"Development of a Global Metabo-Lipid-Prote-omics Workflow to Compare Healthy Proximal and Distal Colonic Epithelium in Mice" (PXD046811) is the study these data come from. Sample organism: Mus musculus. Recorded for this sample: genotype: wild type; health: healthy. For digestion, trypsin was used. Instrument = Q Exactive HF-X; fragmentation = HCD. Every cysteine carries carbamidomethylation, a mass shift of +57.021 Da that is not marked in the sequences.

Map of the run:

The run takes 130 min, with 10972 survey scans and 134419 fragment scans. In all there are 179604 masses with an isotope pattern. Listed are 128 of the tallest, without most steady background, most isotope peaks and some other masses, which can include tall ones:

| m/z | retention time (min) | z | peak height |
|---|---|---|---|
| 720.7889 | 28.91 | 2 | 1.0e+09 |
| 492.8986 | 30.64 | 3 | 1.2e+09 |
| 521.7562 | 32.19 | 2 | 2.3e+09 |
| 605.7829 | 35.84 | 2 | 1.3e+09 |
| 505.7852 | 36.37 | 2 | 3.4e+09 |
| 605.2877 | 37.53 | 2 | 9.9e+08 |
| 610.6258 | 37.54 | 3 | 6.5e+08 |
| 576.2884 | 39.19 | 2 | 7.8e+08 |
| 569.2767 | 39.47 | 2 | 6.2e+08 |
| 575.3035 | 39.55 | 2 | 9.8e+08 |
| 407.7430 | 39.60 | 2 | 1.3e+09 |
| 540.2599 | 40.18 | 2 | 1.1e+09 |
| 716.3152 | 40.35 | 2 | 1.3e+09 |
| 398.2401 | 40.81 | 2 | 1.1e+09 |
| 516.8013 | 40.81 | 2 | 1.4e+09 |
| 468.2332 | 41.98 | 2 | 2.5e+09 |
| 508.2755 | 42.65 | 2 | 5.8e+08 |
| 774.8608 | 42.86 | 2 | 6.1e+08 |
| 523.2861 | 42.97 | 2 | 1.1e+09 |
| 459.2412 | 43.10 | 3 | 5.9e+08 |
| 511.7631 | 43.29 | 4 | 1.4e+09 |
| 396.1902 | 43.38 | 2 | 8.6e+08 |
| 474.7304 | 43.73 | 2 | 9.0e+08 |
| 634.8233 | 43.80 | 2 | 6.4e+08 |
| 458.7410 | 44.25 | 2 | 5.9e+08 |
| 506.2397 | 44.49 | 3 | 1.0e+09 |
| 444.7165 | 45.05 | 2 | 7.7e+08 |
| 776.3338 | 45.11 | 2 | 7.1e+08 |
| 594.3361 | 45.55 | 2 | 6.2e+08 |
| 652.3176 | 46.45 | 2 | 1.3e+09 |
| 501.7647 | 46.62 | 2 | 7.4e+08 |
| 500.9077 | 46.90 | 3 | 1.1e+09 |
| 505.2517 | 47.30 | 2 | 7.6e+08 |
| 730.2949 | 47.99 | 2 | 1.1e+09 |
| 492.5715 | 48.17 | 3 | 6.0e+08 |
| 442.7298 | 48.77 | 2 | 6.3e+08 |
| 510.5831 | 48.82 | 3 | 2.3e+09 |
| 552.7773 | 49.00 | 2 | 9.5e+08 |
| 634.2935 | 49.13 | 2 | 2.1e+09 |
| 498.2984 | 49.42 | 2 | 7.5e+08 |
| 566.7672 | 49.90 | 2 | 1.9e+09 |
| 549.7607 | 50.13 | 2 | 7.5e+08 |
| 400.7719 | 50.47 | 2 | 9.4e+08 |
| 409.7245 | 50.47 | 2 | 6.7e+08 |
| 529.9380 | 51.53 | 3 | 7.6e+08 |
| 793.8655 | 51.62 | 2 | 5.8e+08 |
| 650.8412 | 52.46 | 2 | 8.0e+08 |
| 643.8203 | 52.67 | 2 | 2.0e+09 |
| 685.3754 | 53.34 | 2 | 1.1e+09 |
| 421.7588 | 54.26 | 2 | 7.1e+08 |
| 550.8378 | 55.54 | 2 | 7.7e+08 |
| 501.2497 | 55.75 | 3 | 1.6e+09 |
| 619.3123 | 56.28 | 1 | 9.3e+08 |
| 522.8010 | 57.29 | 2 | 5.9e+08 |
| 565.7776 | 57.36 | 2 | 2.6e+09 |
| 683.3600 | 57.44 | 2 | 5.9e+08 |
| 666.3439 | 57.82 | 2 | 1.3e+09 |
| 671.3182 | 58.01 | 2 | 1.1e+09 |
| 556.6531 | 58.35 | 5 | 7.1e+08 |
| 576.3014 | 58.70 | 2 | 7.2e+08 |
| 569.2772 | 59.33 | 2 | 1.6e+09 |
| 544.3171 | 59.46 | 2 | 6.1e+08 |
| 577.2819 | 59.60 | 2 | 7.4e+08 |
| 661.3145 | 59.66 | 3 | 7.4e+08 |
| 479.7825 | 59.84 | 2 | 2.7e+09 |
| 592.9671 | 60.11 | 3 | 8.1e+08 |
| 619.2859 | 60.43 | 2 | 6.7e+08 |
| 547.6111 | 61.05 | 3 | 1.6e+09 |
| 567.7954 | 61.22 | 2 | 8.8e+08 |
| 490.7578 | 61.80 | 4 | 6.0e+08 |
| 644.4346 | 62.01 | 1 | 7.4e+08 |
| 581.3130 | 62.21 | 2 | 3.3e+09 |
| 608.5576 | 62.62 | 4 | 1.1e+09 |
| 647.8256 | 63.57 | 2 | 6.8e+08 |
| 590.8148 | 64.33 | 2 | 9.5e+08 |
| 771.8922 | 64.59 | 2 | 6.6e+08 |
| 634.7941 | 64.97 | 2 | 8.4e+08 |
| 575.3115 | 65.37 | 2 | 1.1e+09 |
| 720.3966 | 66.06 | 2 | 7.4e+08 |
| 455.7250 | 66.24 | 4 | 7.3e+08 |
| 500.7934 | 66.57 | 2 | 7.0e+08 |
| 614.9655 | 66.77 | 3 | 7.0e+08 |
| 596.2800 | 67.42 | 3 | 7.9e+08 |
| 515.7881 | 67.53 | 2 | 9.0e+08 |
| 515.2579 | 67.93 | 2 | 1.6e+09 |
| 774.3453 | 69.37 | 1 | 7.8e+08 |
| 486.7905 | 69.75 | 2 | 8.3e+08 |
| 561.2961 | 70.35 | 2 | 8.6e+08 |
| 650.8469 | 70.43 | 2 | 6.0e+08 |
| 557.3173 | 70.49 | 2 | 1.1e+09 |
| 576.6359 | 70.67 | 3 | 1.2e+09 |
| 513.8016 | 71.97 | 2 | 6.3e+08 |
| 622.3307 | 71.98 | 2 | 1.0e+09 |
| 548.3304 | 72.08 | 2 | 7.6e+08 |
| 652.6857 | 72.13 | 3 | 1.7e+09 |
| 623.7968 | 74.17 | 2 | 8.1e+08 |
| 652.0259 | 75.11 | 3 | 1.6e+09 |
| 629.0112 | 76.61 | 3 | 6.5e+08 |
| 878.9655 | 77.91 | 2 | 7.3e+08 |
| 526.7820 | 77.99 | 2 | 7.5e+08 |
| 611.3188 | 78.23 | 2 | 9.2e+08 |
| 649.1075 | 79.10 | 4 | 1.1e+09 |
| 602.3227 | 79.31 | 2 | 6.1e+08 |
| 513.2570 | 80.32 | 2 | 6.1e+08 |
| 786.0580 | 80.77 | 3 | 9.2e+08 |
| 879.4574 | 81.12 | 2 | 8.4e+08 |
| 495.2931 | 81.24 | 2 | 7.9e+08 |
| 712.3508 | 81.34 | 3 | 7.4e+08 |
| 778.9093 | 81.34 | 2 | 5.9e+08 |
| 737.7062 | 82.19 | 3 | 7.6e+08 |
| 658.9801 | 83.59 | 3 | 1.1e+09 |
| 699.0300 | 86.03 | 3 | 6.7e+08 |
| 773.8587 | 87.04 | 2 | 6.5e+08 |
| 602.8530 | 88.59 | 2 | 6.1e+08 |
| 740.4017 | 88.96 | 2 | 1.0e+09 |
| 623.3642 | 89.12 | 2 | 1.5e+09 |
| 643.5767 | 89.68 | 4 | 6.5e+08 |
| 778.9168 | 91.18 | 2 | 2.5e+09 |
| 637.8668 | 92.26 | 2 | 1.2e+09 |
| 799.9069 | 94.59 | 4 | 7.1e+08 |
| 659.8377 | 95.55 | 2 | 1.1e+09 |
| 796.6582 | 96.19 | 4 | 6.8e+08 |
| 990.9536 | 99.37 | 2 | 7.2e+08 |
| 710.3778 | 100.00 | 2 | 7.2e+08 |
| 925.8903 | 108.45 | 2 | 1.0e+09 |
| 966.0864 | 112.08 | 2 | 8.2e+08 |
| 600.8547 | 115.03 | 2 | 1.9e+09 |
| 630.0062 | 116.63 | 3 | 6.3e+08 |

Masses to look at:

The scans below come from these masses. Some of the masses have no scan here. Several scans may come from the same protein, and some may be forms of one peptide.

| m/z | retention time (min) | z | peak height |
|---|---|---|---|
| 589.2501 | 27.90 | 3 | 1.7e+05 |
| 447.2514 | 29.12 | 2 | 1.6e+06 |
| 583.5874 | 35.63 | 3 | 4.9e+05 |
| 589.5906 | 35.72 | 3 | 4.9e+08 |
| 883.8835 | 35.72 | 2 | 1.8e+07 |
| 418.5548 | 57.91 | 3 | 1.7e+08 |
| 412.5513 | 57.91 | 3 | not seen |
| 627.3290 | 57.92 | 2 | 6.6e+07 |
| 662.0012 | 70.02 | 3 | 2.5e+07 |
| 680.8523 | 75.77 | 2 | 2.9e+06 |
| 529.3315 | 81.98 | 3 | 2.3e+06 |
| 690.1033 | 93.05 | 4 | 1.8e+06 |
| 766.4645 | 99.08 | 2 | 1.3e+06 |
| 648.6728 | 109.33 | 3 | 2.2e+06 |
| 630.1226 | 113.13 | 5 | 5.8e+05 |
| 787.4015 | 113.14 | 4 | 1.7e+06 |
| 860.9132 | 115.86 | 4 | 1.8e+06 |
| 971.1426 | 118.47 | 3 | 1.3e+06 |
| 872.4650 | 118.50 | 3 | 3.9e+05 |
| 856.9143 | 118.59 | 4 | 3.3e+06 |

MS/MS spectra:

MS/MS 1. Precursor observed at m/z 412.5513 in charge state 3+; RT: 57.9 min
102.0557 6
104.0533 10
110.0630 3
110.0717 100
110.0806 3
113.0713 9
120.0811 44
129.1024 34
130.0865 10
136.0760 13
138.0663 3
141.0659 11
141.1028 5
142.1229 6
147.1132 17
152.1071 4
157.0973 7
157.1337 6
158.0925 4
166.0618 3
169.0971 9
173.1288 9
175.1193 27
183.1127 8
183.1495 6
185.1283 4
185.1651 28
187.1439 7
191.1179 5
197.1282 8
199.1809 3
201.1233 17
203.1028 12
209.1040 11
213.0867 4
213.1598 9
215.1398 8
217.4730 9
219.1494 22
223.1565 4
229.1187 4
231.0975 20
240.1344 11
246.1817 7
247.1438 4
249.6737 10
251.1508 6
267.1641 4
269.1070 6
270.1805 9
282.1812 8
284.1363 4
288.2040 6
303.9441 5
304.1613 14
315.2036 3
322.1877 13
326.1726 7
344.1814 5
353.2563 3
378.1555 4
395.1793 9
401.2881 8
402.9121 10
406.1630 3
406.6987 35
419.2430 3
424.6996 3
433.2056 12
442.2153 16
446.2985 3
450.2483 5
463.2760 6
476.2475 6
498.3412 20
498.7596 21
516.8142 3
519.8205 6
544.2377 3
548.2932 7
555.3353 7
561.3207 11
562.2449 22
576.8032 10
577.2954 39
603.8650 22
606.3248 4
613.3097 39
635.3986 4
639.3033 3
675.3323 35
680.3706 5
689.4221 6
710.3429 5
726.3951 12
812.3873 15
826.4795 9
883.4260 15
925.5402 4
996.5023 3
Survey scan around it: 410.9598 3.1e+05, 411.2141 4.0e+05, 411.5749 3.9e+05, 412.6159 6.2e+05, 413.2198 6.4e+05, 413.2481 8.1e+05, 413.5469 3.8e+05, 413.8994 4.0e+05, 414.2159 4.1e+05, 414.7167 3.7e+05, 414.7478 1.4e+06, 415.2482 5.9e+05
Ions assigned:
| m/z | ion |
|---|---|
| 102.0557 | imm. E |
| 110.0717 | imm. H |
| 113.0713 | a2 |
| 141.0659 | b2 |
| 158.0925 | y1-NH3 |
| 175.1193 | y1 |
| 240.1344 | b3 |
| 270.1805 | int GVL |
| 304.1613 | y2 |
| 322.1877 | int LAH |
| 406.6987 | y6^2 |
| 433.2056 | y3 |
| 442.2153 | y7^2 |
| 498.7596 | y8^2 |
| 544.2377 | y4-H2O |
| 548.2932 | y9^2 |
| 561.3207 | b6 |
| 562.2449 | y4 |
| 576.8032 | y10^2 |
| 675.3323 | y5 |
| 812.3873 | y6 |
| 883.4260 | y7 |
| 996.5023 | y8 |
Putative peptide: T[Dehydrated]GVLAHLEEER
Reliability: probable
Runners-up: n/a
Source protein: Myosin-11 (Myh11, O08638)

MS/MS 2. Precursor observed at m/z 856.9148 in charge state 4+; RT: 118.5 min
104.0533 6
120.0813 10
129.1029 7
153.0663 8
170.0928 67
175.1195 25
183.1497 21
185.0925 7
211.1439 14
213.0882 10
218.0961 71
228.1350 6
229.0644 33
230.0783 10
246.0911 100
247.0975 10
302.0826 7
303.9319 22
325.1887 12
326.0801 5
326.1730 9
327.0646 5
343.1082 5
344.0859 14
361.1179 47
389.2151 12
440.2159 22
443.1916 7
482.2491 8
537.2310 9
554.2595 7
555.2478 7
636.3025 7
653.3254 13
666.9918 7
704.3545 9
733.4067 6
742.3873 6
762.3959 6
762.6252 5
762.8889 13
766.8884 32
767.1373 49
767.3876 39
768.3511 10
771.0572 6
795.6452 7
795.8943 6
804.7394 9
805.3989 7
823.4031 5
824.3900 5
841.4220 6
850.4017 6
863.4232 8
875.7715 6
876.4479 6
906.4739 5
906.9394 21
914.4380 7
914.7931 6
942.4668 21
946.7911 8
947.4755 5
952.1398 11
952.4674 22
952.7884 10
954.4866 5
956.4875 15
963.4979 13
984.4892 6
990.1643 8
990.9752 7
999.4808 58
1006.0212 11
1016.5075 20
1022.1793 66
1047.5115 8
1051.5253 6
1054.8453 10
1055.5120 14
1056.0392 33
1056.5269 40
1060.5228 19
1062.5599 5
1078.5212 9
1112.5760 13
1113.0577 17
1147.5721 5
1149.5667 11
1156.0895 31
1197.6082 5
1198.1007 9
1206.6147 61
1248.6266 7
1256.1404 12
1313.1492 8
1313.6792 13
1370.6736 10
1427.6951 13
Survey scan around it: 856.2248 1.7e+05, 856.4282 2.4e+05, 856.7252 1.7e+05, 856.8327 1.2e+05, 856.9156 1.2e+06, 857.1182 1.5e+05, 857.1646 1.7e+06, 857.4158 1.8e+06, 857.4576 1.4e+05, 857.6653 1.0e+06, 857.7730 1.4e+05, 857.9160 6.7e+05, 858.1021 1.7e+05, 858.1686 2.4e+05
Ions assigned:
| m/z | ion |
|---|---|
| 104.0533 | imm. M |
| 120.0813 | imm. F |
| 175.1195 | y1 |
| 183.1497 | int PL-CO |
| 185.0925 | int DP-CO |
| 211.1439 | int PL |
| 213.0882 | int DP |
| 218.0961 | a2 |
| 228.1350 | int LN |
| 229.0644 | b2-NH3 |
| 230.0783 | int ND |
| 246.0911 | b2 |
| 325.1887 | int PLN |
| 326.1730 | int DPL |
| 343.1082 | b3-H2O |
| 344.0859 | b3-NH3 |
| 361.1179 | b3 |
| 389.2151 | y3 |
| 440.2159 | int DPLN |
| 443.1916 | int NDNV |
| 482.2491 | y7^2 |
| 554.2595 | int PLNDN |
| 653.3254 | int PLNDNV |
| 704.3545 | y18^3 |
| 762.3959 | y12^2 |
| 766.8884 | y27^4 |
| 767.1373 | y27^4 13C |
| 767.3876 | y27^4 13C2 |
| 771.0572 | y20^3 |
| 795.6452 | y28^4 |
| 795.8943 | y28^4 13C |
| 804.7394 | y21^3 |
| 850.4017 | y6 |
| 863.4232 | y14^2 |
| 875.7715 | y23^3 |
| 906.9394 | y15^2 |
| 942.4668 | y16^2 |
| 952.1398 | y25^3 |
| 952.4674 | y25^3 13C |
| 963.4979 | y7 |
| 990.9752 | y17-NH3^2 |
| 999.4808 | y17^2 |
| 1022.1793 | y27^3 |
| 1047.5115 | y18-NH3^2 |
| 1056.0392 | y18^2 |
| 1060.5228 | y28^3 |
| 1078.5212 | y8 |
| 1112.5760 | y19^2 |
| 1147.5721 | y20-NH3^2 |
| 1149.5667 | y9 |
| 1156.0895 | y20^2 |
| 1197.6082 | y21-H2O^2 |
| 1198.1007 | y21-NH3^2 |
| 1206.6147 | y21^2 |
| 1248.6266 | y10 |
| 1256.1404 | y22^2 |
| 1313.1492 | y23^2 |
| 1370.6736 | y24^2 |
| 1427.6951 | b13 |
Putative peptide: NMDPLNDNVTSLLNASSDKFVADLW[Dioxidation]KDVDR
Reliability: probable
Runners-up: n/a
Source protein: Myosin-11 (Myh11, O08638)

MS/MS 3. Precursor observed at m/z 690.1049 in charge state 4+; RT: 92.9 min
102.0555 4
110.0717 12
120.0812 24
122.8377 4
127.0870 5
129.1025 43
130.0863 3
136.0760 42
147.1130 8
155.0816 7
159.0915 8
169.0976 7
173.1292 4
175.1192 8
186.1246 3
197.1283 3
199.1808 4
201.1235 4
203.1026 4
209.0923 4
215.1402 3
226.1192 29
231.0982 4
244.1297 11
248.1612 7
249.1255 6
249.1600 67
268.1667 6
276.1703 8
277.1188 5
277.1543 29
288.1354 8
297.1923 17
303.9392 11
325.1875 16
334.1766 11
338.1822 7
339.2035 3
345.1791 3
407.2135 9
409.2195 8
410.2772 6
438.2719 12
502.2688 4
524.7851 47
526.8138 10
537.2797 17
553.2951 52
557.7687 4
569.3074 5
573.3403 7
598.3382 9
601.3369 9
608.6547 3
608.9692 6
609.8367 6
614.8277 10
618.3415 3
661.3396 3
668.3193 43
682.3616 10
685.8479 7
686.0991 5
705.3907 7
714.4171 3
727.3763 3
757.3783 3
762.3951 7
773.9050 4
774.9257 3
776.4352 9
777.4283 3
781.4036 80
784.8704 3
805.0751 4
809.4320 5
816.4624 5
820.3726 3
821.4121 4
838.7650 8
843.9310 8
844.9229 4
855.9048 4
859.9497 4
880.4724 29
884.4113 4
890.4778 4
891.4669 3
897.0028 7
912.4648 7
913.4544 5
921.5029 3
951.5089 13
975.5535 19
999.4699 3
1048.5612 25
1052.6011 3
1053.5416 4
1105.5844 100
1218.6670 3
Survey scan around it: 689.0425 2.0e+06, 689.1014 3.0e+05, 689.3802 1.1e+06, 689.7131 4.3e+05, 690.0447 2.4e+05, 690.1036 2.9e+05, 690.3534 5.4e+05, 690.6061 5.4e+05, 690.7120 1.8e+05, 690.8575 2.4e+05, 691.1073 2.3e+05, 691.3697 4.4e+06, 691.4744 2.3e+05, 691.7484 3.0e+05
Ions assigned:
| m/z | ion |
|---|---|
| 102.0555 | imm. E |
| 110.0717 | imm. H |
| 120.0812 | imm. F |
| 129.1025 | y1-H2O |
| 130.0863 | y1-NH3 |
| 136.0760 | imm. Y |
| 147.1130 | y1 |
| 159.0915 | imm. W |
| 226.1192 | b2-H2O |
| 244.1297 | b2 |
| 248.1612 | y2 |
| 345.1791 | b3 |
| 601.3369 | y5-NH3 |
| 661.3396 | b17^3 |
| 685.8479 | precursor-NH3^4 |
| 686.0991 | precursor-NH3^4 13C |
| 705.3907 | y6 |
| 762.3951 | y14^2 |
| 776.4352 | y7 |
| 805.0751 | y21^3 |
| 821.4121 | b7 |
| 838.7650 | y22^3 |
| 843.9310 | y15^2 |
| 890.4778 | y8 |
| 912.4648 | y16^2 |
| 1053.5416 | y9 |
Putative peptide: DKTEFSIIHYAGKVDYNASAWLTK
Reliability: confident
Runners-up: n/a
Source protein: Myosin-11 (Myh11, O08638)

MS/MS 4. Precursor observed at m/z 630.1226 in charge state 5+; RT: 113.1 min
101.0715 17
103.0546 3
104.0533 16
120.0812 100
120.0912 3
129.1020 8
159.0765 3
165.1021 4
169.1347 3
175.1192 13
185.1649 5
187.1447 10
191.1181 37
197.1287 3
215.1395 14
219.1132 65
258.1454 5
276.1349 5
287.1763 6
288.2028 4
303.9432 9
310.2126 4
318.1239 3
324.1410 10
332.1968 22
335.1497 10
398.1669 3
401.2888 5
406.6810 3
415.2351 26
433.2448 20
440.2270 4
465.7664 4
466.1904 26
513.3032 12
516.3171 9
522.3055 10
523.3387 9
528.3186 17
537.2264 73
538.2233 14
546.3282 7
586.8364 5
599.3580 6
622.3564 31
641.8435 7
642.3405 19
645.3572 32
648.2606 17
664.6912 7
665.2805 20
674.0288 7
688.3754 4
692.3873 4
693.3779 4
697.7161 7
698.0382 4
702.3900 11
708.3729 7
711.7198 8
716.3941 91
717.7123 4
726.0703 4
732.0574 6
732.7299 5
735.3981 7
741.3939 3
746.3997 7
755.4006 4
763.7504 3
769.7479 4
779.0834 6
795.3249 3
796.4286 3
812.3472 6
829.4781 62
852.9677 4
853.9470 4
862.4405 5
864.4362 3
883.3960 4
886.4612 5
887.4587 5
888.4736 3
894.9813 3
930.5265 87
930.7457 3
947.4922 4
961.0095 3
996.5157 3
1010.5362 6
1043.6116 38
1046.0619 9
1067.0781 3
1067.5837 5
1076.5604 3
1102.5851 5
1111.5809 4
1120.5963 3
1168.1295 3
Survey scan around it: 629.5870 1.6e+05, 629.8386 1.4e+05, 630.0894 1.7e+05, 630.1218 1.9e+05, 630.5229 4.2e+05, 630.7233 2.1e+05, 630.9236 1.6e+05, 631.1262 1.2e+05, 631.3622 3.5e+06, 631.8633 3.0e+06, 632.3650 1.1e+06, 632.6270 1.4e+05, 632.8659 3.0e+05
Ions assigned:
| m/z | ion |
|---|---|
| 101.0715 | imm. Q |
| 104.0533 | imm. M |
| 120.0812 | imm. F |
| 159.0765 | b2 |
| 175.1192 | y1 |
| 258.1454 | b3 |
| 318.1239 | y2-NH3 |
| 335.1497 | y2 |
| 398.1669 | y6-NH3^2 |
| 406.6810 | y6^2 |
| 415.2351 | int VIMA |
| 466.1904 | y3 |
| 537.2264 | y4 |
| 648.2606 | y5-NH3 |
| 665.2805 | y5 |
| 674.0288 | b18^3 |
| 711.7198 | b19^3 |
| 755.4006 | b20^3 |
| 779.0834 | b21^3 |
| 795.3249 | y6-NH3 |
| 796.4286 | b14^2 |
| 812.3472 | y6 |
| 852.9677 | b15^2 |
| 883.3960 | y7 |
| 894.9813 | b16-NH3^2 |
| 961.0095 | b17^2 |
| 1010.5362 | b18^2 |
| 1067.0781 | b19^2 |
| 1067.5837 | b19^2 13C |
| 1168.1295 | b21^2 |
Putative peptide: TGVLAHLEEERDLKITDVIMAFQAMCR
Reliability: confident
Runners-up: n/a
Source protein: Myosin-11 (Myh11, O08638)

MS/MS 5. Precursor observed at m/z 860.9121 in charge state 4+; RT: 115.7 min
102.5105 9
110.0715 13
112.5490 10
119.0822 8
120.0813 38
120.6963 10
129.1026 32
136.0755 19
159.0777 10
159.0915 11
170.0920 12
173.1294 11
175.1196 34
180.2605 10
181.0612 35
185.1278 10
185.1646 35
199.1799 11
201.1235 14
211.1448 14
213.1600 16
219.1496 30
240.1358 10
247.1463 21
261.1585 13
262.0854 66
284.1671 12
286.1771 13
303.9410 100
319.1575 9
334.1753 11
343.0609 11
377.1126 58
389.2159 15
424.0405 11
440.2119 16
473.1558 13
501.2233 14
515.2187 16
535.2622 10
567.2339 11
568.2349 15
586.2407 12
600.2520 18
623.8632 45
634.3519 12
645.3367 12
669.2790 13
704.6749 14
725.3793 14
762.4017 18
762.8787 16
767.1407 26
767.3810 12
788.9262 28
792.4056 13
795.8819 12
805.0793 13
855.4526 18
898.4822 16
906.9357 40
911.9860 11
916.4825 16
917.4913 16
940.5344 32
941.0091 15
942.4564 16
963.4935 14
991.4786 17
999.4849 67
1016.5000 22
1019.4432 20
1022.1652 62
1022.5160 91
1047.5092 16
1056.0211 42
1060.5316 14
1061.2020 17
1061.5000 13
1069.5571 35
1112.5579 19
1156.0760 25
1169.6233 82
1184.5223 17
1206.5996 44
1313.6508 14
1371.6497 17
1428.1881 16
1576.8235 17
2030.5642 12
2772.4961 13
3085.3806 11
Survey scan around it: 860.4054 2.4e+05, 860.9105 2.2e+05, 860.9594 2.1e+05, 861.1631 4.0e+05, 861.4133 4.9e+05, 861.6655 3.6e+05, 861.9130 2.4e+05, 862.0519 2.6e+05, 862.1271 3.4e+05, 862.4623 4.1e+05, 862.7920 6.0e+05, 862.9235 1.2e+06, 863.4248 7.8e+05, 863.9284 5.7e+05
Ions assigned:
| m/z | ion |
|---|---|
| 120.0813 | imm. F |
| 159.0915 | imm. W |
| 175.1196 | y1 |
| 262.0854 | b2 |
| 377.1126 | b3 |
| 389.2159 | y3 |
| 440.2119 | int DPLN |
| 762.4017 | y12^2 |
| 906.9357 | y15^2 |
| 942.4564 | y16^2 |
| 963.4935 | y7 |
| 999.4849 | y17^2 |
| 1022.1652 | y27^3 |
| 1047.5092 | y18-NH3^2 |
| 1056.0211 | y18^2 |
| 1060.5316 | y28^3 |
| 1061.5000 | y8-NH3 |
| 1112.5579 | y19^2 |
| 1156.0760 | y20^2 |
| 1206.5996 | y21^2 |
Putative peptide: NM[Oxidation]DPLNDNVTSLLNASSDKFVADLW[Dioxidation]KDVDR
Reliability: unlikely
Runners-up: n/a
Source protein: Myosin-11 (Myh11, O08638), if the peptide is right

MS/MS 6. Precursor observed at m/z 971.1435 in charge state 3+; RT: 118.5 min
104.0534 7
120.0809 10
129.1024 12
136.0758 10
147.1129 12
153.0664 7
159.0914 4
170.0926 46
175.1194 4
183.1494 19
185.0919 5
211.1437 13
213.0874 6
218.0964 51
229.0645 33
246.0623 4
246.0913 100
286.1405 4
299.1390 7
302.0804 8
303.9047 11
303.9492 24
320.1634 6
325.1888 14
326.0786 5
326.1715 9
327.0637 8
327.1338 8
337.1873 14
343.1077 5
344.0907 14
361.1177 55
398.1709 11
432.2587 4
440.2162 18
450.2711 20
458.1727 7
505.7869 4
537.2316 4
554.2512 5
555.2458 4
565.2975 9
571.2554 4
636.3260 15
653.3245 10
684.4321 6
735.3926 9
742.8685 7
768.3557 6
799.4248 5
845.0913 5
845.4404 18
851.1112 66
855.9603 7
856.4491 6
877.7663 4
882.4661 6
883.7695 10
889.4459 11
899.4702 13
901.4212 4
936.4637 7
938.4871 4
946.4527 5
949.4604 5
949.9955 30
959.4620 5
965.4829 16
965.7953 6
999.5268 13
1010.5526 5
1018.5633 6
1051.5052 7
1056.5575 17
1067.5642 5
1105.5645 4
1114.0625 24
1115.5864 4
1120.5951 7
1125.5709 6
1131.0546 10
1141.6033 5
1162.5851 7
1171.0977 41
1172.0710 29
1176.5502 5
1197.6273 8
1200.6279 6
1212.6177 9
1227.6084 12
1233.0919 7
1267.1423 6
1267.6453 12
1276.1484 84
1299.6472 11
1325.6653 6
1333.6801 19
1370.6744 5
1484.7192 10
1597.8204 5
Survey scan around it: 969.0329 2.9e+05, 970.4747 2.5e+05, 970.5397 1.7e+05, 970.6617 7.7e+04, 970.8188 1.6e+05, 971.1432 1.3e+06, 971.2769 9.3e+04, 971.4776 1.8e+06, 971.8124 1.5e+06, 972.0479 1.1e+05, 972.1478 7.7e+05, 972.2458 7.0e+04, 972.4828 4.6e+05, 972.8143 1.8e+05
Against scan 2, this peptide measures about 513.22 Da lighter. The peaks in common include that scan's b2 and b3. Shifted by that mass, divided by the ion's charge: that scan's y6 to 337.1873 (y2 here), y7 to 450.2711 (y3 here), y8 to 565.2975 (y4 here), y10 to 735.3926 (y6 here), y12^2 to 505.7869 (y8^2 here).
Ions assigned:
| m/z | ion |
|---|---|
| 104.0534 | imm. M |
| 120.0809 | imm. F |
| 129.1024 | y1-H2O |
| 147.1129 | y1 |
| 159.0914 | imm. W |
| 183.1494 | int PL-CO |
| 185.0919 | int DP-CO |
| 211.1437 | int PL |
| 213.0874 | int DP |
| 218.0964 | a2 |
| 229.0645 | b2-NH3 |
| 246.0913 | b2 |
| 286.1405 | int VAD |
| 320.1634 | y2-NH3 |
| 325.1888 | int PLN |
| 326.1715 | int DPL |
| 337.1873 | y2 |
| 343.1077 | b3-H2O |
| 344.0907 | b3-NH3 |
| 361.1177 | b3 |
| 432.2587 | y3-H2O |
| 440.2162 | int DPLN |
| 450.2711 | y3 |
| 458.1727 | b4 |
| 505.7869 | y8^2 |
| 565.2975 | y4 |
| 571.2554 | b5 |
| 636.3260 | y5 |
| 653.3245 | int PLNDNV |
| 735.3926 | y6 |
| 742.8685 | y13^2 |
| 799.4248 | y14^2 |
| 851.1112 | y23^3 |
| 855.9603 | y15^2 |
| 882.4661 | y7 |
| 889.4459 | y24^3 |
| 899.4702 | y16^2 |
| 949.9955 | y17^2 |
| 965.4829 | precursor-NH3^3 |
| 999.5268 | y18^2 |
| 1010.5526 | y8 |
| 1056.5575 | y19^2 |
| 1105.5645 | y20-NH3^2 |
| 1114.0625 | y20^2 |
| 1162.5851 | y21-NH3^2 |
| 1171.0977 | y21^2 |
| 1212.6177 | y10 |
| 1227.6084 | y22^2 |
| 1267.1423 | y23-H2O^2 |
| 1267.6453 | y23-NH3^2 |
| 1276.1484 | y23^2 |
| 1299.6472 | y11 |
| 1333.6801 | y24^2 |
| 1370.6744 | y12 |
| 1484.7192 | y13 |
| 1597.8204 | y14 |
Putative peptide: NMDPLNDNVTSLLNASSDKFVADLW[Trp->Kynurenin]K
Reliability: probable
Runners-up: n/a
Source protein: Myosin-11 (Myh11, O08638)

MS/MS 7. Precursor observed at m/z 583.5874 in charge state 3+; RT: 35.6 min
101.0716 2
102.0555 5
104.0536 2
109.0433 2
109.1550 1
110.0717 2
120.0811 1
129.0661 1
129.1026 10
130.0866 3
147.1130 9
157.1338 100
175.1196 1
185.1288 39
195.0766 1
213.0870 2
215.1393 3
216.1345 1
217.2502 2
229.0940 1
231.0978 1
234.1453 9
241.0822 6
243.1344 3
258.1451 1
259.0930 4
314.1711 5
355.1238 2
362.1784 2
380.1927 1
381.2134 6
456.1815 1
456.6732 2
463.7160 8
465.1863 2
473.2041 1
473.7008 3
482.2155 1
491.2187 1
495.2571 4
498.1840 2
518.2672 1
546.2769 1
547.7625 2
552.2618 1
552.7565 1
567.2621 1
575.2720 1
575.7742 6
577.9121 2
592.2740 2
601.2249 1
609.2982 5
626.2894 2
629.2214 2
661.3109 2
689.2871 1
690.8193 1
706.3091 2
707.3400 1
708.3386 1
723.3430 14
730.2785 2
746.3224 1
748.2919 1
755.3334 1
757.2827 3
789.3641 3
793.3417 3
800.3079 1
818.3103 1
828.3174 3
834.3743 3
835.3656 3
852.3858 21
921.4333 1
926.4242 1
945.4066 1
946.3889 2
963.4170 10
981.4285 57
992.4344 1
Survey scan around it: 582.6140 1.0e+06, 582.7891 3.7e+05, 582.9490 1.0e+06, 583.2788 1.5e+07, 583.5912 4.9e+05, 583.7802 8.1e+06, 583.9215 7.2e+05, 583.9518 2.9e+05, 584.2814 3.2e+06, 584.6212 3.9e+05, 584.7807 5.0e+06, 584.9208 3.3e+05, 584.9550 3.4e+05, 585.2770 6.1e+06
Ions assigned:
| m/z | ion |
|---|---|
| 101.0716 | a1 |
| 102.0555 | imm. E |
| 104.0536 | imm. M |
| 129.1026 | y1-H2O |
| 130.0866 | y1-NH3 |
| 147.1130 | y1 |
| 241.0822 | b2-NH3 |
| 258.1451 | y2-NH3 |
| 498.1840 | b4 |
| 552.2618 | y9-NH3^2 |
| 577.9121 | precursor-NH3^3 |
| 601.2249 | a5 |
| 626.2894 | y10^2 |
| 629.2214 | b5 |
| 690.8193 | y11^2 |
| 746.3224 | y12^2 |
| 757.2827 | b6 |
| 793.3417 | y6 |
| 828.3174 | b7 |
| 921.4333 | y7 |
Putative peptide: QEE[Dehydrated]EMQAKEEEMQK
Reliability: unlikely
Runners-up: QEEE[Dehydrated]MQAKEEEMQK, unlikely
Too few site-determining ions to place the modification firmly.
Source protein: Myosin-11 (Myh11, O08638), if the peptide is right

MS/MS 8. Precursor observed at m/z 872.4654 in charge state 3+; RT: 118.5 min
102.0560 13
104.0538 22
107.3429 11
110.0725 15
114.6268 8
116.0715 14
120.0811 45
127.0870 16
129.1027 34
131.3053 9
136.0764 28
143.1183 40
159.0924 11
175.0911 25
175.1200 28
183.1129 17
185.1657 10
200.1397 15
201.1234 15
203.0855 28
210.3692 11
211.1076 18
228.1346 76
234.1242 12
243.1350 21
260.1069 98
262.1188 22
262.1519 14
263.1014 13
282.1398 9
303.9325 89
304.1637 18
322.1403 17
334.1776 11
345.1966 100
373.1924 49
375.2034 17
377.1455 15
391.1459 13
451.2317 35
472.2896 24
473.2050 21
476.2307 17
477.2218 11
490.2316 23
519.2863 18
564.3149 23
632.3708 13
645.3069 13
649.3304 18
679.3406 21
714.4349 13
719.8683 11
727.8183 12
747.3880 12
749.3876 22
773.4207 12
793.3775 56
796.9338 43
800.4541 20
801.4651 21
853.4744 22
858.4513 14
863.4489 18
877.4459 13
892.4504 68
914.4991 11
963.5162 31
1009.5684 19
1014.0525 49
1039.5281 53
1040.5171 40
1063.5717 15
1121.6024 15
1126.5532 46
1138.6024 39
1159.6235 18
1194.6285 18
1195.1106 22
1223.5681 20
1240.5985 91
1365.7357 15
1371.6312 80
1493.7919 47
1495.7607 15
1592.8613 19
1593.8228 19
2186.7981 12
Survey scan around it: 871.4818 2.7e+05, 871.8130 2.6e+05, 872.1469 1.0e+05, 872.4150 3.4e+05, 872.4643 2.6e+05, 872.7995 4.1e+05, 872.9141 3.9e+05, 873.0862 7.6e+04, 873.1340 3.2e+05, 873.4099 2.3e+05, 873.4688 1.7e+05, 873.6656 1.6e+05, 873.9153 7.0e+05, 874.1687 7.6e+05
Ions assigned:
| m/z | ion |
|---|---|
| 102.0560 | imm. E |
| 120.0811 | imm. F |
| 136.0764 | imm. Y |
| 175.1200 | y1 |
| 200.1397 | a2 |
| 211.1076 | b2-NH3 |
| 228.1346 | b2 |
| 262.1519 | y2 |
| 322.1403 | int TGY |
| 334.1776 | int GYI |
| 375.2034 | b3 |
| 377.1455 | int NFD |
| 473.2050 | b4-NH3 |
| 490.2316 | b4 |
| 519.2863 | y4 |
| 632.3708 | y5 |
| 747.3880 | y13^2 |
| 796.9338 | y14^2 |
| 853.4744 | y15^2 |
| 963.5162 | y17^2 |
| 1009.5684 | y8 |
| 1014.0525 | y18^2 |
| 1063.5717 | y19^2 |
| 1121.6024 | y9-NH3 |
| 1138.6024 | y9 |
| 1194.6285 | y21^2 |
| 1365.7357 | y11 |
| 1493.7919 | y13 |
| 1592.8613 | y14 |
Putative peptide: INFDVTGYIVGANIETYLLEKSR
Reliability: confident
Runners-up: n/a
Source protein: Myosin-11 (Myh11, O08638) (or a close relative)

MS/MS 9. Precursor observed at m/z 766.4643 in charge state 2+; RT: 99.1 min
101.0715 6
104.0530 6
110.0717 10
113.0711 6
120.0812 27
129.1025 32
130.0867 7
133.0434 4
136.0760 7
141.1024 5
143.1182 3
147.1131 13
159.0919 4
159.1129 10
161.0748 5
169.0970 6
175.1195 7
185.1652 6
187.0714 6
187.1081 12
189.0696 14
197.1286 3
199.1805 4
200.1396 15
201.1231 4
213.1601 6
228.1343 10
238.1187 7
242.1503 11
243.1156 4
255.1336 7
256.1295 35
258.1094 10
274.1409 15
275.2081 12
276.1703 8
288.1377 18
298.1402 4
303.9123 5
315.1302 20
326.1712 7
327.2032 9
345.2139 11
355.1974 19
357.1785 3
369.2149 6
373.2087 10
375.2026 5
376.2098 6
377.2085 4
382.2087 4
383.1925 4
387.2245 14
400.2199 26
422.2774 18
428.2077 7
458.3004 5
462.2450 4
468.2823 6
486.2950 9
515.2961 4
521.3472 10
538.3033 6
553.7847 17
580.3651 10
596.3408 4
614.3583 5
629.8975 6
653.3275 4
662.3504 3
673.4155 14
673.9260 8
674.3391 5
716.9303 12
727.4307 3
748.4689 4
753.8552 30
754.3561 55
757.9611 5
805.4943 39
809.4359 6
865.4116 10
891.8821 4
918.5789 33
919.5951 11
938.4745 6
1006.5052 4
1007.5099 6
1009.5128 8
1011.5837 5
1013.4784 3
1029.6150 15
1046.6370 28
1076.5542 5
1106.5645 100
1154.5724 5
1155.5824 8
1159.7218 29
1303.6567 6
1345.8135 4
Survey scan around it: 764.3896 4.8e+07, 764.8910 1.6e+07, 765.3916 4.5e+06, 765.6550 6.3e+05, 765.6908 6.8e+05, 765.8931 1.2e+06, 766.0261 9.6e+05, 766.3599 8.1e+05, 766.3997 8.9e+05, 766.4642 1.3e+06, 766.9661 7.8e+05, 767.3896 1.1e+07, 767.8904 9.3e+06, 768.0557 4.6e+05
Ions assigned:
| m/z | ion |
|---|---|
| 101.0715 | imm. Q |
| 120.0812 | imm. F |
| 129.1025 | y1-H2O |
| 130.0867 | y1-NH3 |
| 147.1131 | y1 |
| 159.1129 | a2 |
| 169.0970 | b2-H2O |
| 187.1081 | b2 |
| 256.1295 | b3-H2O |
| 274.1409 | b3 |
| 275.2081 | y2 |
| 327.2032 | int NIV |
| 345.2139 | a4 |
| 355.1974 | b4-H2O |
| 373.2087 | b4 |
| 387.2245 | int SSVL |
| 422.2774 | y3 |
| 458.3004 | a5 |
| 468.2823 | b5-H2O |
| 486.2950 | b5 |
| 521.3472 | y4 |
| 580.3651 | y10^2 |
| 596.3408 | b6-H2O |
| 629.8975 | y11^2 |
| 673.4155 | y12^2 |
| 716.9303 | y13^2 |
| 727.4307 | b7 |
| 748.4689 | y6 |
| 805.4943 | y7 |
| 918.5789 | y8 |
| 1011.5837 | b10 |
| 1029.6150 | y9-NH3 |
| 1046.6370 | y9 |
| 1159.7218 | y10 |
| 1345.8135 | y12 |
Putative peptide: VSSVLQLGNIVFKK
Reliability: confident
Runners-up: n/a
Source protein: Myosin-11 (Myh11, O08638)

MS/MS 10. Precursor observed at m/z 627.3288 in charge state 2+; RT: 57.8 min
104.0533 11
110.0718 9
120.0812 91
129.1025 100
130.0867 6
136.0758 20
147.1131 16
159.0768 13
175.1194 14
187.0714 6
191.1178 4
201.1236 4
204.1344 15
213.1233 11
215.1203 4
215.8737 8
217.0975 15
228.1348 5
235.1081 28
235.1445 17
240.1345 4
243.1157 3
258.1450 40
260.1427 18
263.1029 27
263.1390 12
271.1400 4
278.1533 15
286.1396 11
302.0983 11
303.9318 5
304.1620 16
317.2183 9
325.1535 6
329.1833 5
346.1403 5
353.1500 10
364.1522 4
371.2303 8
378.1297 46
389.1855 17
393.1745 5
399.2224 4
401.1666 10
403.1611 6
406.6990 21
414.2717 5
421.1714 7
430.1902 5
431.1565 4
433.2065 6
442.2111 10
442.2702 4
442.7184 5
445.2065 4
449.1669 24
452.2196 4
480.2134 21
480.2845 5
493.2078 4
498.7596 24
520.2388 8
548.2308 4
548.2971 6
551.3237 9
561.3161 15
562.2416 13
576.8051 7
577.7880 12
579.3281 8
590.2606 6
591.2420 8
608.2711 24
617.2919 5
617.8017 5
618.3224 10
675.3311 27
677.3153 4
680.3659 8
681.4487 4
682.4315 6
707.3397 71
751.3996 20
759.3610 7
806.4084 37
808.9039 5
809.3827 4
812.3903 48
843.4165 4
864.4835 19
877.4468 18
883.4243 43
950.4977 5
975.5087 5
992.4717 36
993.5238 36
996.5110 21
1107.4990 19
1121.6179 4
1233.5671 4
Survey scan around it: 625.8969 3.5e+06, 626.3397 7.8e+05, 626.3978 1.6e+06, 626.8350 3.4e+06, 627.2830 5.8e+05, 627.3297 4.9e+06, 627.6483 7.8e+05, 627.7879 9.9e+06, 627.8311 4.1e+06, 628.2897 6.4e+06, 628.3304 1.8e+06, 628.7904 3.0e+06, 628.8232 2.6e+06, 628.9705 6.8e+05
Against scan 1, the neutral mass is about 18.01 Da heavier. The peaks in common include scan 1's y5, y6, y6^2, y7, y8, y8^2, y9^2 and y10^2. Shifted by that mass: scan 1's b2 to 159.0768, b3 to 258.1450, b6 to 579.3281.
Ions assigned:
| m/z | ion |
|---|---|
| 110.0718 | imm. H |
| 159.0768 | b2 |
| 175.1194 | y1 |
| 240.1345 | b3-H2O |
| 258.1450 | b3 |
| 304.1620 | y2 |
| 371.2303 | b4 |
| 406.6990 | y6^2 |
| 414.2717 | a5 |
| 433.2065 | y3 |
| 442.2702 | b5 |
| 498.7596 | y8^2 |
| 548.2971 | y9^2 |
| 561.3161 | b6-H2O |
| 562.2416 | y4 |
| 576.8051 | y10^2 |
| 579.3281 | b6 |
| 618.3224 | precursor-H2O^2 |
| 675.3311 | y5 |
| 812.3903 | y6 |
| 883.4243 | y7 |
| 950.4977 | b9 |
| 996.5110 | y8 |
Putative peptide: TGVLAHLEEER
Reliability: confident
Runners-up: n/a
Source protein: Myosin-11 (Myh11, O08638)
Likely interfering peptide: MKEIAEAYLGK [z=2] - y1 147.1131, y2 204.1344, b2 260.1427, y3 317.2183, b3 389.1855, y4 480.2845, y5 551.3237, y6 680.3659, y7 751.3996, y8 864.4835, y9 993.5238, y10 1121.6179

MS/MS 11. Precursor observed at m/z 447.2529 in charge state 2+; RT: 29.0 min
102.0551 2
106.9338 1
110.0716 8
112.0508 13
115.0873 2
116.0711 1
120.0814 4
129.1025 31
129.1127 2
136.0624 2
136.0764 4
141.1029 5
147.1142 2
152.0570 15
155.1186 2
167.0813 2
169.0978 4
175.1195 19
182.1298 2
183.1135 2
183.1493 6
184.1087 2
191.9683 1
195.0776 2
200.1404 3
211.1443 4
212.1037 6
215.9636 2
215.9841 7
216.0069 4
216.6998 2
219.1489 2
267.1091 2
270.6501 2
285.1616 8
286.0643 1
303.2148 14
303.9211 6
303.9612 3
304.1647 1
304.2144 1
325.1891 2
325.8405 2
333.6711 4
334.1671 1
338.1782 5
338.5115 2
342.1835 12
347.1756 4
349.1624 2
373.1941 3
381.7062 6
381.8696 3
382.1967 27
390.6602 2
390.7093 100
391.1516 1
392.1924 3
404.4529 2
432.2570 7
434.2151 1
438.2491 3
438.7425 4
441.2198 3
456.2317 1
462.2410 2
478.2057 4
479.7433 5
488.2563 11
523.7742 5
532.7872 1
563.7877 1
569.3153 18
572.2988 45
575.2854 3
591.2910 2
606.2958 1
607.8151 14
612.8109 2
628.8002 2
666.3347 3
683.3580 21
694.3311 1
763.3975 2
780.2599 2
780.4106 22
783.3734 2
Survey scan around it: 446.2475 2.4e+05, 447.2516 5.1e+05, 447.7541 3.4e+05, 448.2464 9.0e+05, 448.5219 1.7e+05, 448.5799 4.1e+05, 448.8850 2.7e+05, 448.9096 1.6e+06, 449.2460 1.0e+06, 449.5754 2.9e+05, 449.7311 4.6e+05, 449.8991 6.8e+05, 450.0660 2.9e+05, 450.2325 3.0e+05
Ions assigned:
| m/z | ion |
|---|---|
| 102.0551 | imm. E |
| 110.0716 | imm. H |
| 129.1127 | imm. R |
| 175.1195 | y1 |
| 183.1493 | a2 |
| 184.1087 | int PN-CO |
| 211.1443 | b2 |
| 212.1037 | int PN |
| 267.1091 | int HE |
| 285.1616 | y4^2 |
| 303.2148 | y2 |
| 325.1891 | b3 |
| 333.6711 | y5-NH3^2 |
| 342.1835 | y5^2 |
| 349.1624 | int PNH |
| 381.7062 | y6-H2O^2 |
| 382.1967 | y6-NH3^2 |
| 390.7093 | y6^2 |
| 432.2570 | y3 |
| 438.2491 | precursor-H2O^2 |
| 438.7425 | precursor-NH3^2 |
| 462.2410 | b4 |
| 478.2057 | int PNHE |
| 569.3153 | y4 |
| 591.2910 | b5 |
| 606.2958 | int PNHEK |
| 666.3347 | y5-NH3 |
| 683.3580 | y5 |
| 780.4106 | y6 |
Putative peptide: IPNHEKR
Reliability: confident
Runners-up: n/a
Source protein: Myosin-11 (Myh11, O08638) (or a close relative)

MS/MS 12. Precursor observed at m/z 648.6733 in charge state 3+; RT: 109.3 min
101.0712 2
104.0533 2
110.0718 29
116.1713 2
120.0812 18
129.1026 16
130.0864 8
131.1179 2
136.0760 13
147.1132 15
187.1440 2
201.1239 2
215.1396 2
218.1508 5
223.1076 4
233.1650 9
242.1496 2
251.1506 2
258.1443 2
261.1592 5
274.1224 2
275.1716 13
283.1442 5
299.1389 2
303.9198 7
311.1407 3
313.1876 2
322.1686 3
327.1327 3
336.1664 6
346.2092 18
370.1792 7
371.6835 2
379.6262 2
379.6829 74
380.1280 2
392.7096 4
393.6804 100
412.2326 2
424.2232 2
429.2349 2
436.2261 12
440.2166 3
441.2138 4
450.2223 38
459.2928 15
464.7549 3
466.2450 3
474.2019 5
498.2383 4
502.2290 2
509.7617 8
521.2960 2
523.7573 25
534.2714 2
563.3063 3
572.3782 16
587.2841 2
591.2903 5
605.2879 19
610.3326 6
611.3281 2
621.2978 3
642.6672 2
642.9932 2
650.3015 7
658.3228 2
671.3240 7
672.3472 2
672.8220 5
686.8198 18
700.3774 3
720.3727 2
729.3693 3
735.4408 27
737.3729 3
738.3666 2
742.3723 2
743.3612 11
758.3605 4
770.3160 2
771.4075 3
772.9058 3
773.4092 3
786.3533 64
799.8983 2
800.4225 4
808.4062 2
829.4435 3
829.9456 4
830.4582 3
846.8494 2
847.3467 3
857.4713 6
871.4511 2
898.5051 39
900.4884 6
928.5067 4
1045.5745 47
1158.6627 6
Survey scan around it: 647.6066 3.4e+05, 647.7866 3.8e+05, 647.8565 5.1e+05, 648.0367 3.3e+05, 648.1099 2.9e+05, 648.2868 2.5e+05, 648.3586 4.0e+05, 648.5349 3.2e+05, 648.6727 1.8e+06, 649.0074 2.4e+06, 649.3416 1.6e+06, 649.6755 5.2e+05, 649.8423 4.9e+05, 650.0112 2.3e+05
Ions assigned:
| m/z | ion |
|---|---|
| 110.0718 | imm. H |
| 120.0812 | imm. F |
| 129.1026 | y1-H2O |
| 130.0864 | y1-NH3 |
| 136.0760 | imm. Y |
| 147.1132 | y1 |
| 201.1239 | y2-NH3 |
| 218.1508 | y2 |
| 233.1650 | int IF-CO |
| 242.1496 | int LAG |
| 251.1506 | int HI |
| 258.1443 | y3-NH3 |
| 261.1592 | int IF |
| 275.1716 | y3 |
| 283.1442 | int FY-CO |
| 299.1389 | int YY-CO |
| 311.1407 | int FY |
| 313.1876 | int LAGA |
| 327.1327 | int YY |
| 346.2092 | y4 |
| 393.6804 | b6^2 |
| 424.2232 | int IFY |
| 440.2166 | int YYL |
| 441.2138 | b7-H2O^2 |
| 450.2223 | b7^2 |
| 459.2928 | y5 |
| 474.2019 | int FYY |
| 502.2290 | b4 |
| 523.7573 | b8^2 |
| 534.2714 | int ERTF |
| 572.3782 | y6 |
| 587.2841 | int IFYY |
| 605.2879 | b9^2 |
| 610.3326 | y15^3 |
| 642.6672 | precursor-H2O^3 |
| 642.9932 | precursor-NH3^3 |
| 686.8198 | b10^2 |
| 735.4408 | y7 |
| 743.3612 | b11^2 |
| 758.3605 | a6 |
| 786.3533 | b6 |
| 799.8983 | b12^2 |
| 898.5051 | y8 |
| 1045.5745 | y9 |
| 1158.6627 | y10 |
Putative peptide: DERTFHIFYYLLAGAK
Reliability: confident
Runners-up: n/a
Source protein: Myosin-11 (Myh11, O08638)

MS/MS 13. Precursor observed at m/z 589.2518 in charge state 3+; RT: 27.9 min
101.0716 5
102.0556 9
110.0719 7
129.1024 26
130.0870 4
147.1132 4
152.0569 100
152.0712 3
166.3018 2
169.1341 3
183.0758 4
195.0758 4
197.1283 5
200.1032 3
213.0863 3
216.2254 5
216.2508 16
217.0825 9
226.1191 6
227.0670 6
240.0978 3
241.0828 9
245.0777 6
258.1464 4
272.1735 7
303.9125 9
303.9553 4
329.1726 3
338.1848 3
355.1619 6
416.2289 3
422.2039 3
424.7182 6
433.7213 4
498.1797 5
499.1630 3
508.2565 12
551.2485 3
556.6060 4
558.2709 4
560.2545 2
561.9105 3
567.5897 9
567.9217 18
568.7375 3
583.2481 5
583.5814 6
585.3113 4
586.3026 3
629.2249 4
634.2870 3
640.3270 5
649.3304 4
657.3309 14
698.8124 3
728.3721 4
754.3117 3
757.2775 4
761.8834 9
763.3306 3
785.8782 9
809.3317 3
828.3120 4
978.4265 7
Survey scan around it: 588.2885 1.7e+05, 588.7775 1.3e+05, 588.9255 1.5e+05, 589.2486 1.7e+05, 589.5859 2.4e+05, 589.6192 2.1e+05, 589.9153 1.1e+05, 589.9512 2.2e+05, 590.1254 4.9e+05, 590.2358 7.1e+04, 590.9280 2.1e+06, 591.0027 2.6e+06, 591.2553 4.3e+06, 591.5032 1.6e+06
Ions assigned:
| m/z | ion |
|---|---|
| 101.0716 | imm. Q |
| 102.0556 | imm. E |
| 129.1024 | y1-H2O |
| 130.0870 | y1-NH3 |
| 147.1132 | y1 |
| 213.0863 | a2 |
| 241.0828 | b2 |
| 258.1464 | y2-NH3 |
| 422.2039 | y3 |
| 499.1630 | b4 |
| 551.2485 | y4 |
| 560.2545 | y9-NH3^2 |
| 583.2481 | precursor-H2O^3 |
| 583.5814 | precursor-NH3^3 |
| 634.2870 | y10^2 |
| 698.8124 | y11^2 |
| 754.3117 | y12-H2O^2 |
| 763.3306 | y12^2 |
| 809.3317 | y6 |
Putative peptide: [Gln->pyro-Glu]-QEEEMQAKEEEM[Oxidation]QK
Reliability: probable
Runners-up: n/a
Source protein: Myosin-11 (Myh11, O08638)

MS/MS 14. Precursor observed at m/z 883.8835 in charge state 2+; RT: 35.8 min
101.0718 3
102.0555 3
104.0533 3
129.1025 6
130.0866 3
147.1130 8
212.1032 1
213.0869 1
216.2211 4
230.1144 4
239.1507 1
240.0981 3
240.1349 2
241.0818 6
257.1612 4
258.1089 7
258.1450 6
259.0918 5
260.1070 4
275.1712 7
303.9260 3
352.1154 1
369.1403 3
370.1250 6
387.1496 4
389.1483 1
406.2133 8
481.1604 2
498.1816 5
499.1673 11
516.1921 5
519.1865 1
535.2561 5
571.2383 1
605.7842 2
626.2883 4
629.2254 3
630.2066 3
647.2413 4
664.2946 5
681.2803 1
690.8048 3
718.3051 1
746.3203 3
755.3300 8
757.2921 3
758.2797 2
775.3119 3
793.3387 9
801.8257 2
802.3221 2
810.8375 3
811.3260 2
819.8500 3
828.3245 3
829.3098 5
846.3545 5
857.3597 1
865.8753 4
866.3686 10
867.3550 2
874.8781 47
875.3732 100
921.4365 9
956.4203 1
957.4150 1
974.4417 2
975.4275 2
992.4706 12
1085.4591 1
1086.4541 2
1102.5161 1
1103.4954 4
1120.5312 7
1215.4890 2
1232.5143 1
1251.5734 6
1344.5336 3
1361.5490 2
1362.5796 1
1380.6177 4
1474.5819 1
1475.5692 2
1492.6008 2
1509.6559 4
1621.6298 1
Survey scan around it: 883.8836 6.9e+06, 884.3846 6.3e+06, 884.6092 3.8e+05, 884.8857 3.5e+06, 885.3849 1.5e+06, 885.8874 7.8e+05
Ions assigned:
| m/z | ion |
|---|---|
| 101.0718 | a1 |
| 102.0555 | imm. E |
| 104.0533 | imm. M |
| 129.1025 | y1-H2O |
| 130.0866 | y1-NH3 |
| 147.1130 | y1 |
| 230.1144 | a2 |
| 240.0981 | b2-H2O |
| 241.0818 | b2-NH3 |
| 257.1612 | y2-H2O |
| 258.1089 | b2 |
| 258.1450 | y2-NH3 |
| 259.0918 | int EE |
| 260.1070 | int MQ |
| 275.1712 | y2 |
| 369.1403 | b3-H2O |
| 370.1250 | b3-NH3 |
| 387.1496 | b3 |
| 389.1483 | int EMQ |
| 406.2133 | y3 |
| 498.1816 | b4-H2O |
| 499.1673 | b4-NH3 |
| 516.1921 | b4 |
| 535.2561 | y4 |
| 626.2883 | y10^2 |
| 629.2254 | b5-H2O |
| 630.2066 | b5-NH3 |
| 647.2413 | b5 |
| 664.2946 | y5 |
| 681.2803 | b11^2 |
| 690.8048 | y11^2 |
| 746.3203 | y12-H2O^2 |
| 755.3300 | y12^2 |
| 757.2921 | b6-H2O |
| 758.2797 | b6-NH3 |
| 793.3387 | y6 |
| 801.8257 | b13-H2O^2 |
| 802.3221 | b13-NH3^2 |
| 810.8375 | b13^2 |
| 819.8500 | y13^2 |
| 828.3245 | b7-H2O |
| 829.3098 | b7-NH3 |
| 874.8781 | precursor-H2O^2 |
| 875.3732 | precursor-NH3^2 |
| 921.4365 | y7 |
| 956.4203 | b8-H2O |
| 957.4150 | b8-NH3 |
| 974.4417 | b8 |
| 992.4706 | y8 |
| 1085.4591 | b9-H2O |
| 1086.4541 | b9-NH3 |
| 1102.5161 | y9-H2O |
| 1103.4954 | y9-NH3 |
| 1120.5312 | y9 |
| 1215.4890 | b10-NH3 |
| 1232.5143 | b10 |
| 1251.5734 | y10 |
| 1344.5336 | b11-NH3 |
| 1361.5490 | b11 |
| 1380.6177 | y11 |
| 1474.5819 | b12-H2O |
| 1475.5692 | b12-NH3 |
| 1492.6008 | b12 |
| 1509.6559 | y12 |
Putative peptide: QEEEMQAKEEEMQK
Reliability: confident
Runners-up: n/a
Source protein: Myosin-11 (Myh11, O08638)

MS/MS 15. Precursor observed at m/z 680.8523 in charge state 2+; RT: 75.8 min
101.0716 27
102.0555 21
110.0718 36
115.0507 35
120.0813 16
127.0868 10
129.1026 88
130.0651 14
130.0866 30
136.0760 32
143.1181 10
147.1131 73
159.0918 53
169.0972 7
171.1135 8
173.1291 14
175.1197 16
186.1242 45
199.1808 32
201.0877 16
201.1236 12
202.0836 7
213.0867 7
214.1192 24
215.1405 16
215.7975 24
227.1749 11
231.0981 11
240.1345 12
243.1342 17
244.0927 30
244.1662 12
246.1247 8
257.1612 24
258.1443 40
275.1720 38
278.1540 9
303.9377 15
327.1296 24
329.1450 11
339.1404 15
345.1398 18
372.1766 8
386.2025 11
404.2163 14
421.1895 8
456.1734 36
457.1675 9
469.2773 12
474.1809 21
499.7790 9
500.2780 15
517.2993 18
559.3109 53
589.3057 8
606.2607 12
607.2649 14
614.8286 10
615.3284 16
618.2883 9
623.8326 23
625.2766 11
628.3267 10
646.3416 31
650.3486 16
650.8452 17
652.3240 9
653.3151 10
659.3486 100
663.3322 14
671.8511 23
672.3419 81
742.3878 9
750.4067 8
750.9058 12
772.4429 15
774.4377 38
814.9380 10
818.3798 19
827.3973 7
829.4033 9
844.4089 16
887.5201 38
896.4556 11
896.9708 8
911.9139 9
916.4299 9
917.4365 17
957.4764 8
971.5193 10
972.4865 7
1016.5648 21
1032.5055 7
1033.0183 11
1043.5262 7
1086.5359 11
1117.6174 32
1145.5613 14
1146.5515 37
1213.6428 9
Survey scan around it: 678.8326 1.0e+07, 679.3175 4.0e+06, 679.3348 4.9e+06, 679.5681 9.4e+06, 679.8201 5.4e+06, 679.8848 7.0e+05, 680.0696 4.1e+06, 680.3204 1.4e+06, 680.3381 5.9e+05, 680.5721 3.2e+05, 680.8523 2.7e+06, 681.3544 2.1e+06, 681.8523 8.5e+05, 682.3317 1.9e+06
Ions assigned:
| m/z | ion |
|---|---|
| 101.0716 | imm. Q |
| 102.0555 | imm. E |
| 115.0507 | b1 |
| 129.1026 | y1-H2O |
| 130.0866 | y1-NH3 |
| 147.1131 | y1 |
| 213.0867 | int ET-H2O |
| 215.1405 | int EL-CO |
| 231.0981 | int ET |
| 243.1342 | int EL |
| 244.0927 | b2 |
| 257.1612 | y2-H2O |
| 258.1443 | y2-NH3 |
| 275.1720 | y2 |
| 327.1296 | b3-H2O |
| 345.1398 | b3 |
| 372.1766 | int ELE |
| 386.2025 | y3-H2O |
| 404.2163 | y3 |
| 456.1734 | b4-H2O |
| 474.1809 | b4 |
| 499.7790 | y8-H2O^2 |
| 500.2780 | y4-NH3 |
| 517.2993 | y4 |
| 559.3109 | y9^2 |
| 614.8286 | y10-H2O^2 |
| 615.3284 | y10-H2O^2 13C |
| 623.8326 | y10^2 |
| 628.3267 | y5-H2O |
| 646.3416 | y5 |
| 671.8511 | precursor-H2O^2 |
| 672.3419 | precursor-NH3^2 |
| 774.4377 | y6 |
| 844.4089 | b7 |
| 887.5201 | y7 |
| 1016.5648 | y8 |
| 1086.5359 | b9 |
| 1117.6174 | y9 |
Putative peptide: [Carbamyl]-AETELKELEQK
Reliability: probable
Runners-up: n/a
Source protein: Myosin-11 (Myh11, O08638)

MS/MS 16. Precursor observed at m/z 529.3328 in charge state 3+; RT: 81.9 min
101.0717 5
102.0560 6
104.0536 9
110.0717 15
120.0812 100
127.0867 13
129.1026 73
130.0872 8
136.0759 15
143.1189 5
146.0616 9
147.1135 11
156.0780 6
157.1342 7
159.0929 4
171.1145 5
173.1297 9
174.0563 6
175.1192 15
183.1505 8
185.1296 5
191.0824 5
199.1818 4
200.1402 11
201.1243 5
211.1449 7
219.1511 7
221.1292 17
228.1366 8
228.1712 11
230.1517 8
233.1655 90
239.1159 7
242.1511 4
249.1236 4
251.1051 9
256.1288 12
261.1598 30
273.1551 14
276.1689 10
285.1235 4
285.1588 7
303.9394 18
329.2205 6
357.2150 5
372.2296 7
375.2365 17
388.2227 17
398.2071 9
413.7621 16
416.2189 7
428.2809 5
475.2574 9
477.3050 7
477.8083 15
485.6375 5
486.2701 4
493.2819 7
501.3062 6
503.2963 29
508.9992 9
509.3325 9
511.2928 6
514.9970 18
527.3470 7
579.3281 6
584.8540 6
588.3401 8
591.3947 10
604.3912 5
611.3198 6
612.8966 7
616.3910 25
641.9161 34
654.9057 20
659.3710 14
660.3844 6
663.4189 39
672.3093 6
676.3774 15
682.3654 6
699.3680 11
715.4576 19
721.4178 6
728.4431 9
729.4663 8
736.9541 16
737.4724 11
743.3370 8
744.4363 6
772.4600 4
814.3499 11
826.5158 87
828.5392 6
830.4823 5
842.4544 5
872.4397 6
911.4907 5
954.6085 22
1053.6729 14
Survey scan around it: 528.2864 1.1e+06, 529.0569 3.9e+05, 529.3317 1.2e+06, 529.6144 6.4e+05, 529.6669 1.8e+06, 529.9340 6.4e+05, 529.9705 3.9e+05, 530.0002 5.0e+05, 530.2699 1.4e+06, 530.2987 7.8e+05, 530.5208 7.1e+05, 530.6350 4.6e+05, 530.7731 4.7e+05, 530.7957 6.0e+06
Ions assigned:
| m/z | ion |
|---|---|
| 101.0717 | imm. Q |
| 120.0812 | imm. F |
| 173.1297 | int VT-CO |
| 175.1192 | y1 |
| 183.1505 | int PL-CO |
| 200.1402 | int QV-CO |
| 201.1243 | int VT |
| 211.1449 | int PL |
| 221.1292 | int FT-CO |
| 228.1366 | int QV |
| 228.1712 | int VK |
| 233.1655 | a2 |
| 242.1511 | int LQ |
| 249.1236 | int FT |
| 261.1598 | b2 |
| 273.1551 | int TK[Carbamyl] |
| 276.1689 | y2 |
| 372.2296 | b6-NH3^2 |
| 375.2365 | y3 |
| 413.7621 | y7^2 |
| 477.8083 | y8^2 |
| 486.2701 | y4-NH3 |
| 503.2963 | y4 |
| 527.3470 | y9^2 |
| 604.3912 | y10-NH3^2 |
| 612.8966 | y10^2 |
| 654.9057 | y11-NH3^2 |
| 663.4189 | y11^2 |
| 728.4431 | y12-NH3^2 |
| 729.4663 | y6 |
| 736.9541 | y12^2 |
| 826.5158 | y7 |
| 954.6085 | y8 |
| 1053.6729 | y9 |
Putative peptide: LFTK[Carbamyl]VKPLLQVTR
Reliability: probable
Runners-up: n/a
Source protein: Myosin-11 (Myh11, O08638)

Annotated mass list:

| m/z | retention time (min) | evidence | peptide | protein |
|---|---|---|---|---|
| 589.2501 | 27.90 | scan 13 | [Gln->pyro-Glu]-QEEEMQAKEEEM[Oxidation]QK | Myh11 |
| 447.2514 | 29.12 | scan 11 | IPNHEKR | Myh11 (or a close relative) |
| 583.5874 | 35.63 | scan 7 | QEE[Dehydrated]EMQAKEEEMQK (only a guess) | Myh11, if the peptide is right |
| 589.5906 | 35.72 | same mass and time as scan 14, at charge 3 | QEEEMQAKEEEMQK | Myh11 |
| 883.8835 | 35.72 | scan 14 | QEEEMQAKEEEMQK | Myh11 |
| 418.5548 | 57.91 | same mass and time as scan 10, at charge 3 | TGVLAHLEEER | Myh11 |
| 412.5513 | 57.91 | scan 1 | T[Dehydrated]GVLAHLEEER | Myh11 |
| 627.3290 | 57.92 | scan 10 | TGVLAHLEEER | Myh11 |
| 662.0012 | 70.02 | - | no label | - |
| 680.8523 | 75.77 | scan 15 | [Carbamyl]-AETELKELEQK | Myh11 |
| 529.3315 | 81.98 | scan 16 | LFTK[Carbamyl]VKPLLQVTR | Myh11 |
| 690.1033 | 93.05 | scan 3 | DKTEFSIIHYAGKVDYNASAWLTK | Myh11 |
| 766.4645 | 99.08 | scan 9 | VSSVLQLGNIVFKK | Myh11 |
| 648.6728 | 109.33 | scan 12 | DERTFHIFYYLLAGAK | Myh11 |
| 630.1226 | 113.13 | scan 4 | TGVLAHLEEERDLKITDVIMAFQAMCR | Myh11 |
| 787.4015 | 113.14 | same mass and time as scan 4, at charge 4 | TGVLAHLEEERDLKITDVIMAFQAMCR | Myh11 |
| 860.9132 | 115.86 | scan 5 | NM[Oxidation]DPLNDNVTSLLNASSDKFVADLW[Dioxidation]KDVDR (only a guess) | Myh11, if the peptide is right |
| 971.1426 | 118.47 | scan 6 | NMDPLNDNVTSLLNASSDKFVADLW[Trp->Kynurenin]K | Myh11 |
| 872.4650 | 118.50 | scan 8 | INFDVTGYIVGANIETYLLEKSR | Myh11 (or a close relative) |
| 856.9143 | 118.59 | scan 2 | NMDPLNDNVTSLLNASSDKFVADLW[Dioxidation]KDVDR | Myh11 |

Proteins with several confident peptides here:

- Scans 1, 2, 3, 4, 6, 8, 9, 10, 11, 12, 13, 14, 15 and 16: 12 peptides of Myosin-11 (Myh11, O08638). These scans cover residues 248-270, 277-292, 350-363, 571-624, 680-686, 772-798, 837-863 and 871-881 of its 1972 residues. 2 of the peptides could also come from a close relative. Scans 5 and 7 may belong here too.